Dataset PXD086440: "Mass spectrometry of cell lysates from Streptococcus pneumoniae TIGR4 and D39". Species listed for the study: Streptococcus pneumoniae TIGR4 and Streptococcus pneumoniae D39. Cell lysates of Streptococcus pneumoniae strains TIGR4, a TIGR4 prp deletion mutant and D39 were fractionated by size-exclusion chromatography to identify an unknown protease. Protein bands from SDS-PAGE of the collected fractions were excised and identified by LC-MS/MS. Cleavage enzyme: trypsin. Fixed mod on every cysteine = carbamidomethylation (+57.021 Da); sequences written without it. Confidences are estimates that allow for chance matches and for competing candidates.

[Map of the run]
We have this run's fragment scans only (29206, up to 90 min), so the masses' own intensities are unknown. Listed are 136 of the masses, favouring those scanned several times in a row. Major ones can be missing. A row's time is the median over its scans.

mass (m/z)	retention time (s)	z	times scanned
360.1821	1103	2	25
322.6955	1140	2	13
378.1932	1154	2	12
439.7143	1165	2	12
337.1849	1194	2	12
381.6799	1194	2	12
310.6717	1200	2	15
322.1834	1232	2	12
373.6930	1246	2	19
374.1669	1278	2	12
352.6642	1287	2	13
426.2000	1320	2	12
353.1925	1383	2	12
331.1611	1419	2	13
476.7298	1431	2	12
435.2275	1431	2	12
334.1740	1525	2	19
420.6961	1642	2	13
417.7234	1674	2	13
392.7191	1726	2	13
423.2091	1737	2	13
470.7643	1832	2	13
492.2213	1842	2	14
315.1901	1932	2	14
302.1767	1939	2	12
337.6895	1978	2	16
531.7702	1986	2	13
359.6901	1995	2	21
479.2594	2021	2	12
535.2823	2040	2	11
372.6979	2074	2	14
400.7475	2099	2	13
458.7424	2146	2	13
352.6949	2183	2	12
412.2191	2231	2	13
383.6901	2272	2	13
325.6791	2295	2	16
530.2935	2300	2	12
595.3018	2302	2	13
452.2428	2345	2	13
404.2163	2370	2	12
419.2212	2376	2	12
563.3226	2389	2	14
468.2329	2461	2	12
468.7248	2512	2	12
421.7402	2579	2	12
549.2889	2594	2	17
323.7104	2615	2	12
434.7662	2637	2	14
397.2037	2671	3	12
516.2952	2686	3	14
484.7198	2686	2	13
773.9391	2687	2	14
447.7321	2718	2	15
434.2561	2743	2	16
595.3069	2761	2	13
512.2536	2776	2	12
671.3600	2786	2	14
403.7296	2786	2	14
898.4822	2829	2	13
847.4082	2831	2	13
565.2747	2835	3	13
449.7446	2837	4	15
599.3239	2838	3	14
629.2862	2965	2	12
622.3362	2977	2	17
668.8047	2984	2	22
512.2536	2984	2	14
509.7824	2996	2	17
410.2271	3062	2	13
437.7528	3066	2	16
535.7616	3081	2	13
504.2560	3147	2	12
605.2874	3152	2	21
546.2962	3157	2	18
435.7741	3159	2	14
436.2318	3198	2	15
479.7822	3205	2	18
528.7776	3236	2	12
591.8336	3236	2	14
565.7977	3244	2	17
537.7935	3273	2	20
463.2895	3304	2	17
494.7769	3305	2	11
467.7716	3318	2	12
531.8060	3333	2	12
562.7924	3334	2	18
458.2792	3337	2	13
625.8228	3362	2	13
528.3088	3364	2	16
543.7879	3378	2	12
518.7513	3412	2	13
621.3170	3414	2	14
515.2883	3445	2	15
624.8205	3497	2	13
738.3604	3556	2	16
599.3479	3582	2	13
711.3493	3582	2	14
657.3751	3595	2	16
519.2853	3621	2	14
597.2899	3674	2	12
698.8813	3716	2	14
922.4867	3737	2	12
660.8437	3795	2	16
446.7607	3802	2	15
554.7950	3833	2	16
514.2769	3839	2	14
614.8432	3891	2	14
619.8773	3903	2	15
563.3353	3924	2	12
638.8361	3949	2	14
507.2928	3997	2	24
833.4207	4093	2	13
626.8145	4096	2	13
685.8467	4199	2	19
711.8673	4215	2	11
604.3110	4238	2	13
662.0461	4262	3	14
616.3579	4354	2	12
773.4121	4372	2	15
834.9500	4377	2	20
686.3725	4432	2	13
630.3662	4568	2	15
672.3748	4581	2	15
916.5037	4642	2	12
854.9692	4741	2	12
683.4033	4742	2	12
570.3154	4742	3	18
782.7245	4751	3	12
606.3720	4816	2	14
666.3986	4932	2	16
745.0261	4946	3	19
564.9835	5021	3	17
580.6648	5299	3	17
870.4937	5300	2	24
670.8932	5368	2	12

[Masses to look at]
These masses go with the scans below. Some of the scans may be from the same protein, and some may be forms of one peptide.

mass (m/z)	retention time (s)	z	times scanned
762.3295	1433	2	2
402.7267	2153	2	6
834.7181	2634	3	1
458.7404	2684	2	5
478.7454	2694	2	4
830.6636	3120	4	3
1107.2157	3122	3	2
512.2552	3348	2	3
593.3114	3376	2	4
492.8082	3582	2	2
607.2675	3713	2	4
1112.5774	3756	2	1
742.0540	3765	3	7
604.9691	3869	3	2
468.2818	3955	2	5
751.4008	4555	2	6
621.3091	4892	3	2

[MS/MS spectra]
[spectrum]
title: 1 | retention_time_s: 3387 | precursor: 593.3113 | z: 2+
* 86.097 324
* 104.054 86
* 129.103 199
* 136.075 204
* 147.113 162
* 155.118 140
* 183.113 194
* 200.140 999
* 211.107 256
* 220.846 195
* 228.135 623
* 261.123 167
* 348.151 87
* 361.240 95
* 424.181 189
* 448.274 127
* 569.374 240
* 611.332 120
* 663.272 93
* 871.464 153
ID: NLSPYYSTIK (0.99)
Protein: Endolytic murein transglycosylase (mltG, A0A0H2ZLQ1)
Interpreted peaks: {"200.140": "a2", "228.135": "b2", "86.097": "immonium L/I", "211.107": "b2-NH3", "136.075": "immonium Y", "129.103": "y1-H2O", "261.123": "internal PY", "147.113": "y1", "871.464": "y7", "448.274": "y4", "611.332": "y5", "361.240": "y3"}

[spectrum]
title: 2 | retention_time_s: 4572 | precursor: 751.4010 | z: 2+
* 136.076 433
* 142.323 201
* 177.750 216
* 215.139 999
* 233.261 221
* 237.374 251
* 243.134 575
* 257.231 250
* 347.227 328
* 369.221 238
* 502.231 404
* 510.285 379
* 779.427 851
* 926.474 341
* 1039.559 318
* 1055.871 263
ID: LEGYLFPATYSIK (0.90)
Protein: Endolytic murein transglycosylase (mltG, A0A0H2ZLQ1)
Interpreted peaks: {"215.139": "a2", "779.427": "y7", "243.134": "b2", "136.076": "immonium Y", "510.285": "y4", "347.227": "y3"}

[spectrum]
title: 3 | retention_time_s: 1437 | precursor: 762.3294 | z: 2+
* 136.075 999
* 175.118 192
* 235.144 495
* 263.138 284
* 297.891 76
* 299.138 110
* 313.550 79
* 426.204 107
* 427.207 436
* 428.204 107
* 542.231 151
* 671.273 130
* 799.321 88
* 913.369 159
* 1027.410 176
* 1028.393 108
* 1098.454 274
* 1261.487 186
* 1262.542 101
ID: VYYANNQEDHDR (0.99)
Protein: Endolytic murein transglycosylase (mltG, A0A0H2ZLQ1)
Interpreted peaks: {"136.075": "immonium Y", "235.144": "a2", "427.207": "y3", "263.138": "b2", "1098.454": "y9", "175.118": "y1", "1027.410": "y8", "913.369": "y7", "542.231": "y4", "671.273": "y5", "426.204": "b3", "799.321": "y6"}

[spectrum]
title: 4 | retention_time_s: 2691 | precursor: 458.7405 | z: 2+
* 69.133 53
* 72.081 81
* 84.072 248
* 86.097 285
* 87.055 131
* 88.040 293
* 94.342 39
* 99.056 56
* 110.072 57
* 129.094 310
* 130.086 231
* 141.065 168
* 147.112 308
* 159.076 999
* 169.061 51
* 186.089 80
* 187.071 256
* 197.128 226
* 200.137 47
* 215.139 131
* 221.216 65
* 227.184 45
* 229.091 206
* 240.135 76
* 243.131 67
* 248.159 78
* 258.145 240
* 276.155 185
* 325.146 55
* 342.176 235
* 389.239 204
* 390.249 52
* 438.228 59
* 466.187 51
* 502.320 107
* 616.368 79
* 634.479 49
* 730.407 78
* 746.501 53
ID: DANNLLEK (0.99)
Protein: a variant or close relative of Prephenate dehydratase (SPD_1197, A0A0H2ZNC6)
Interpreted peaks: {"159.076": "a2", "147.112": "y1", "88.040": "a1", "86.097": "immonium L/I", "187.071": "b2", "258.145": "y2-H2O", "342.176": "internal NNL", "130.086": "y1-NH3", "229.091": "internal NN", "389.239": "y3", "276.155": "y2", "87.055": "immonium N", "215.139": "internal LE-CO", "502.320": "y4", "616.368": "y5", "730.407": "y6", "243.131": "internal LE", "169.061": "b2-H2O"}

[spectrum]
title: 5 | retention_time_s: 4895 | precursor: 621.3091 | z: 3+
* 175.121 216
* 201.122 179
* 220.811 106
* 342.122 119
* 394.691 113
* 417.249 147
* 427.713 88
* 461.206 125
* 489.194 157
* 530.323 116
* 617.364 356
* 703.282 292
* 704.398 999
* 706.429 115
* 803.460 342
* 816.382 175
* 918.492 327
ID: GM(ox)HFVDLQDVSSLLER (0.99)
Protein: Prephenate dehydratase (SPD_1197, A0A0H2ZNC6)
Interpreted peaks: {"704.398": "y6", "617.364": "y5", "803.460": "y7", "918.492": "y8", "703.282": "b6", "175.121": "y1", "816.382": "b7", "489.194": "b4", "417.249": "y3", "342.122": "b3", "530.323": "y4"}

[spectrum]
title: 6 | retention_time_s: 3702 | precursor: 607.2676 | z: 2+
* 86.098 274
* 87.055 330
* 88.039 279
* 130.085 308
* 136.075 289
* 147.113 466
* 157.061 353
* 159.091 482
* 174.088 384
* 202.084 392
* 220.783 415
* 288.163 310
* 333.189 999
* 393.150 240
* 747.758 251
ID: NSTNDYWWK (0.90)
Protein: Prephenate dehydratase (SPD_1197, A0A0H2ZNC6)
Interpreted peaks: {"333.189": "y2", "159.091": "immonium W", "147.113": "y1", "202.084": "b2", "174.088": "a2", "87.055": "a1", "130.085": "y1-NH3", "136.075": "immonium Y", "88.039": "immonium D"}

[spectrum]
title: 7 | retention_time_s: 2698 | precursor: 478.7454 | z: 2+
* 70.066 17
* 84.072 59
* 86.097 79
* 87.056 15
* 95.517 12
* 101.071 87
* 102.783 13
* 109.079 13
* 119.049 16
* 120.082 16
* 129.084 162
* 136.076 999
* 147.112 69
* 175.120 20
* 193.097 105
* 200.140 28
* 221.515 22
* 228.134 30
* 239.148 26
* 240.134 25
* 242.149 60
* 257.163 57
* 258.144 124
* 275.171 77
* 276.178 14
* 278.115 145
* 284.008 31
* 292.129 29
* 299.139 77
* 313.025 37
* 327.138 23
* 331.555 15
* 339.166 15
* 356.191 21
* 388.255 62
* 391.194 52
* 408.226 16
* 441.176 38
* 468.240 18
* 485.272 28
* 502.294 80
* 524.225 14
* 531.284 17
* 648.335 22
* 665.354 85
ID: AGYYNLQK (0.99)
Protein: Endolytic murein transglycosylase (mltG, A0A0H2ZLQ1)
Interpreted peaks: {"136.076": "immonium Y", "278.115": "internal YN", "258.144": "y2-NH3", "101.071": "a2", "665.354": "y5", "502.294": "y4", "86.097": "immonium L/I", "275.171": "y2", "147.112": "y1", "388.255": "y3", "242.149": "internal LQ", "391.194": "internal YNL", "441.176": "internal YYN", "228.134": "internal NL", "292.129": "b3", "200.140": "internal NL-CO", "485.272": "y4-NH3", "648.335": "y5-NH3", "356.191": "internal NLQ", "87.056": "immonium N"}

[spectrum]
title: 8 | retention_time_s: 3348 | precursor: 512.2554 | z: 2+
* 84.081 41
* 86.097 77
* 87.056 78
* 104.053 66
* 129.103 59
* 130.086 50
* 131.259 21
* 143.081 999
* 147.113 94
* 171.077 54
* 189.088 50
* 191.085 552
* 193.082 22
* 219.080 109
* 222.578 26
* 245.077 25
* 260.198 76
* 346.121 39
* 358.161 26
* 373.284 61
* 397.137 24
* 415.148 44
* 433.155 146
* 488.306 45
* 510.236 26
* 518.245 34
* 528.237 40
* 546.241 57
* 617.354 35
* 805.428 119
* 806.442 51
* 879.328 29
ID: SMSTEDLLK (0.80); or SMSTEDIIK (0.15)
Mass alone cannot separate the I and L versions.
Protein: Endolytic murein transglycosylase (mltG, A0A0H2ZLQ1)
Interpreted peaks (top candidate): {"191.085": "a2", "433.155": "internal STED", "805.428": "y7", "219.080": "b2", "147.113": "y1", "86.097": "immonium L/I", "260.198": "y2", "104.053": "immonium M", "373.284": "y3", "129.103": "y1-H2O", "171.077": "internal ST-H2O", "130.086": "y1-NH3", "189.088": "internal ST", "488.306": "y4", "84.081": "immonium K-NH3", "617.354": "y5", "358.161": "internal EDL", "245.077": "internal ED"}

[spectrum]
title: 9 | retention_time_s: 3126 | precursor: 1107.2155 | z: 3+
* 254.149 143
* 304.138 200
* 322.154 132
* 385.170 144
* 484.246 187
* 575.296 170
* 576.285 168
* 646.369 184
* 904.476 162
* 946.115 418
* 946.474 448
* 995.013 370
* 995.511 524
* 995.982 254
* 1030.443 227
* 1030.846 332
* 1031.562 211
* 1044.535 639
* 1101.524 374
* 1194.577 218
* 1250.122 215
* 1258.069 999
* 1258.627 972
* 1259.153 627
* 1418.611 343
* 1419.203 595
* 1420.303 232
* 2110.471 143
ID: ETPGVPSHPSQDVPSSPAEESGSRPGPGPVRPK (0.60)
Protein: Endolytic murein transglycosylase (mltG, A0A0H2ZLQ1), if the peptide is right
Interpreted peaks: {"1044.535": "y21 2+", "995.511": "y20 2+ isotope", "946.474": "y19 2+", "1101.524": "precursor-NH3 3+", "995.013": "y20 2+", "484.246": "b5", "646.369": "y13 2+", "575.296": "internal PGVPSH", "385.170": "b4", "254.149": "internal PGV"}

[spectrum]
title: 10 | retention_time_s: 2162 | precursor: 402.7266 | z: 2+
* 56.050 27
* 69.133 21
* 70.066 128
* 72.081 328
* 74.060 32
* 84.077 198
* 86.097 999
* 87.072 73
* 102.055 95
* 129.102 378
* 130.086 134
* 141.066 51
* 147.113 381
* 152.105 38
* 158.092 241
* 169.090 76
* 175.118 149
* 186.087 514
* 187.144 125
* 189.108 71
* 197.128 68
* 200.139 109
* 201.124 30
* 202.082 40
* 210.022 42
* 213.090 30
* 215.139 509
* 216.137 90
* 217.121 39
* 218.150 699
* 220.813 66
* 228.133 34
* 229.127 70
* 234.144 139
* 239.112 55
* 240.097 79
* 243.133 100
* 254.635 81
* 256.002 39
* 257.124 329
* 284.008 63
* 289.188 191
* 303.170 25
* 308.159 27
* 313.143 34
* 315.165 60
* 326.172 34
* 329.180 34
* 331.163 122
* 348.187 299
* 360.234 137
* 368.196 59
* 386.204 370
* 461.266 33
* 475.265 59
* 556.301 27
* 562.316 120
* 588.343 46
ID: LETINSK (0.95)
Protein: Prephenate dehydratase (SPD_1197, A0A0H2ZNC6)
Interpreted peaks: {"86.097": "immonium L/I", "215.139": "a2", "147.113": "y1", "129.102": "y1-H2O", "348.187": "y3", "234.144": "y2", "130.086": "y1-NH3", "331.163": "y3-NH3", "562.316": "y5", "243.133": "b2", "102.055": "immonium E", "315.165": "internal INS", "326.172": "b3-H2O", "329.180": "internal TIN", "461.266": "y4", "74.060": "immonium T"}

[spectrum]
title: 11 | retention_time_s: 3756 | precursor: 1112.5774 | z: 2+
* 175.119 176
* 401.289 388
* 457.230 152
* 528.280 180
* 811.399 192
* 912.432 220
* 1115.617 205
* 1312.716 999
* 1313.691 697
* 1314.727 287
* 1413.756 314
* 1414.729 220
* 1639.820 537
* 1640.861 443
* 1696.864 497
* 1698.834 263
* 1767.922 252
ID: KAEQAGPETPTPATETVDIIR (0.90)
Protein: Endolytic murein transglycosylase (mltG, A0A0H2ZLQ1)
Interpreted peaks: {"1312.716": "y12", "1696.864": "y16", "401.289": "y3", "1413.756": "y13", "1767.922": "y17", "811.399": "b8", "528.280": "b5", "175.119": "y1"}

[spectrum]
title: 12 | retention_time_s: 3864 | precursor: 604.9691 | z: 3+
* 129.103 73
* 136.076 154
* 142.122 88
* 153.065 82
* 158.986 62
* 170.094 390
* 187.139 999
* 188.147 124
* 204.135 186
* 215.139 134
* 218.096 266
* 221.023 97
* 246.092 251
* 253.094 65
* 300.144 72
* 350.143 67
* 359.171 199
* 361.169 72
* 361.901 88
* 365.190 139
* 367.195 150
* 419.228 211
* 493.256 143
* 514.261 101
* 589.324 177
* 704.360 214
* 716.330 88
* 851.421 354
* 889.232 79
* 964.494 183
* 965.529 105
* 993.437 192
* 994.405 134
ID: TILNHQIGGYSDFYGK (0.90)
Protein: Prephenate dehydratase (SPD_1197, A0A0H2ZNC6)
Interpreted peaks: {"993.437": "y9", "204.135": "y2", "136.076": "immonium Y", "367.195": "y3", "215.139": "b2", "514.261": "y4", "716.330": "y6", "129.103": "y1-H2O"}

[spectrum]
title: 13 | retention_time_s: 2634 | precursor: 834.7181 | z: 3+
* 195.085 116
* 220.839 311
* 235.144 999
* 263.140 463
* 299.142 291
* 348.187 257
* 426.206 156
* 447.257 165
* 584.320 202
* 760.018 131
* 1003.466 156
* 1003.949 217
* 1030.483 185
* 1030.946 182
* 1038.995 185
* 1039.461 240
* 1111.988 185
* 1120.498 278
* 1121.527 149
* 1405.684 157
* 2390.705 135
Against scan 3, this peptide measures about 978.49 Da heavier. The peaks in common include that scan's b2 and b3. Shifted by that mass: scan 3's y3 to 1405.684 (y12 here).
ID: VYYANNQEDHDRNVAEHVNSK (0.90)
Protein: Endolytic murein transglycosylase (mltG, A0A0H2ZLQ1)
Interpreted peaks: {"235.144": "a2", "263.140": "b2", "1120.498": "y19 2+", "348.187": "y3", "584.320": "y5", "1030.483": "y18-NH3 2+", "1038.995": "y18 2+", "1111.988": "y19-NH3 2+", "447.257": "y4", "1405.684": "y12", "1003.466": "y17 2+", "426.206": "b3"}

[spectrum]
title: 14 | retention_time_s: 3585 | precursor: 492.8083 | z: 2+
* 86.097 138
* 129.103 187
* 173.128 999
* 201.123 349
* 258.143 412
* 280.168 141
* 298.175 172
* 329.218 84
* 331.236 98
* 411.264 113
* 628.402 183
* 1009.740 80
ID: SLGVPTVIAK (0.90)
Protein: Potassium uptake protein, Trk family protein (SPD_0077, A0A0H2ZNB5)
Interpreted peaks: {"173.128": "a2", "258.143": "b3", "201.123": "b2", "129.103": "y1-H2O", "628.402": "y6", "298.175": "internal VPT", "280.168": "internal VPT-H2O", "86.097": "immonium L/I", "331.236": "y3"}

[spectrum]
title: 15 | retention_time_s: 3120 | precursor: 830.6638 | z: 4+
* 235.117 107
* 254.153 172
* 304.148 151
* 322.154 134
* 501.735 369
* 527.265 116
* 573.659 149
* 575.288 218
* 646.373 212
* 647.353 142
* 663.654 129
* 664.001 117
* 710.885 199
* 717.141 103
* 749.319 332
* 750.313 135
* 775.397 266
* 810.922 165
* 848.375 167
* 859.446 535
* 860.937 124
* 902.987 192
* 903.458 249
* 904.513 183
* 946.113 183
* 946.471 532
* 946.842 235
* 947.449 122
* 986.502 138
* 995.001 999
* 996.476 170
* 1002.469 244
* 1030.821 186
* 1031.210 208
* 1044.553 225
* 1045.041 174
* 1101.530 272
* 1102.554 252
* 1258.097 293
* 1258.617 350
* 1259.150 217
ID: ETPGVPSHPSQDVPSSPAEESGSRPGPGPVRPK (0.90)
Protein: Endolytic murein transglycosylase (mltG, A0A0H2ZLQ1)
Interpreted peaks: {"995.001": "y20 2+", "859.446": "y17 2+", "946.471": "y19 2+", "775.397": "y15 2+", "1044.553": "y21 2+", "575.288": "internal PGVPSH", "646.373": "y13 2+", "710.885": "y14 2+", "902.987": "y18 2+", "810.922": "y16 2+", "986.502": "y20-NH3 2+"}

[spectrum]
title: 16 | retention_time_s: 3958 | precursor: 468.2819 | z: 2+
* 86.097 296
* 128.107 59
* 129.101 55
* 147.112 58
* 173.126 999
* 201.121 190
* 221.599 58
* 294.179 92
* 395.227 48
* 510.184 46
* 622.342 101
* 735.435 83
ID: SILGVATFK (0.99)
Protein: Prephenate dehydratase (SPD_1197, A0A0H2ZNC6)
Interpreted peaks: {"173.126": "a2", "86.097": "immonium L/I", "201.121": "b2", "294.179": "y2", "735.435": "y7", "147.112": "y1", "129.101": "y1-H2O", "395.227": "y3"}

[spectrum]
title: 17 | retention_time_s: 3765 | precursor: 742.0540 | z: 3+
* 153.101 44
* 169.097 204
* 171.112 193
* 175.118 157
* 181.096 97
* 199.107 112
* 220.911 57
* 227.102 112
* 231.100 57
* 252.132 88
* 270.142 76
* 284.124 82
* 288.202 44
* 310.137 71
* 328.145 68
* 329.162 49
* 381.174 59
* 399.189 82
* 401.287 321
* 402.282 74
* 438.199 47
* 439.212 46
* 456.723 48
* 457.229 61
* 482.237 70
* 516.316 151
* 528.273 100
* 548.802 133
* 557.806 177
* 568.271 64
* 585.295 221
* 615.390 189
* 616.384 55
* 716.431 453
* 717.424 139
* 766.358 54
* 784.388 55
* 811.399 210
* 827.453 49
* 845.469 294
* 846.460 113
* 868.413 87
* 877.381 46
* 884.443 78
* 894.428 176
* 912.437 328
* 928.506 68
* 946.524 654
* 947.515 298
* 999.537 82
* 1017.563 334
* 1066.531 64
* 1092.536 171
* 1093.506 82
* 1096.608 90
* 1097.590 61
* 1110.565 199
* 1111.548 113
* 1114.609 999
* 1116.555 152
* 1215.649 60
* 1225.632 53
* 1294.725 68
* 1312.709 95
Same neutral mass as scan 11, at another charge and at about the same time. The peaks in common include that scan's b5, b8, y1, y3 and y12.
ID: KAEQAGPETPTPATETVDIIR (0.99)
Protein: Endolytic murein transglycosylase (mltG, A0A0H2ZLQ1)
Interpreted peaks: {"1114.609": "y10", "946.524": "y8", "716.431": "y6", "1017.563": "y9", "912.437": "b9", "401.287": "y3", "845.469": "y7", "585.295": "b6", "811.399": "b8", "169.097": "internal PA", "171.112": "internal TP-CO", "615.390": "y5", "557.806": "y10 2+", "894.428": "b9-H2O", "1092.536": "b11-H2O", "175.118": "y1", "516.316": "y4", "548.802": "y10-H2O 2+", "227.102": "internal PE", "199.107": "internal TP", "528.273": "b5", "181.096": "internal TP-H2O", "1312.709": "y12", "1096.608": "y10-H2O", "252.132": "internal TPA-H2O", "399.189": "internal PATE", "1093.506": "b11-NH3", "999.537": "y9-H2O", "284.124": "internal GPE", "884.443": "y17 2+", "270.142": "internal TPA", "928.506": "y8-H2O", "1294.725": "y12-H2O", "568.271": "b6-NH3", "1097.590": "y10-NH3", "1215.649": "y11", "827.453": "y7-H2O", "456.723": "b9 2+", "288.202": "y2"}

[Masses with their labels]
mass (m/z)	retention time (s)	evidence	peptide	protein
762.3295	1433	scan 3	VYYANNQEDHDR	mltG
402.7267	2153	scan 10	LETINSK	Prephenate dehydratase (A0A0H2ZNC6)
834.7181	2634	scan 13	VYYANNQEDHDRNVAEHVNSK	mltG
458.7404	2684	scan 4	DANNLLEK	a variant or close relative of Prephenate dehydratase (A0A0H2ZNC6)
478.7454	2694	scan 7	AGYYNLQK	mltG
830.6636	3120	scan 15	ETPGVPSHPSQDVPSSPAEESGSRPGPGPVRPK	mltG
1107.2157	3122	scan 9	ETPGVPSHPSQDVPSSPAEESGSRPGPGPVRPK (uncertain)	mltG, if the peptide is right
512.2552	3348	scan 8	SMSTEDLLK (I or L uncertain)	mltG
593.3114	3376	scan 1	NLSPYYSTIK	mltG
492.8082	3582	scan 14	SLGVPTVIAK	Potassium uptake protein, Trk family protein (A0A0H2ZNB5)
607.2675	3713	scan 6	NSTNDYWWK	Prephenate dehydratase (A0A0H2ZNC6)
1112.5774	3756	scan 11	KAEQAGPETPTPATETVDIIR	mltG
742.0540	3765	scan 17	KAEQAGPETPTPATETVDIIR	mltG
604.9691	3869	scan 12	TILNHQIGGYSDFYGK	Prephenate dehydratase (A0A0H2ZNC6)
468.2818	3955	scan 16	SILGVATFK	Prephenate dehydratase (A0A0H2ZNC6)
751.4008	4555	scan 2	LEGYLFPATYSIK	mltG
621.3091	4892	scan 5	GM(ox)HFVDLQDVSSLLER	Prephenate dehydratase (A0A0H2ZNC6)

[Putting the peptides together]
- Scans 1, 2, 3, 7, 8, 11, 13, 15 and 17: 8 peptides of Endolytic murein transglycosylase (mltG, A0A0H2ZLQ1). These scans cover residues 87-119, 142-162, 269-285, 369-381, 400-409 and 529-549 of its 551 residues. Scan 9 may belong here too.
- Scans 4, 5, 6, 10, 12 and 16: 6 peptides of Prephenate dehydratase (SPD_1197, A0A0H2ZNC6) or of its close relatives.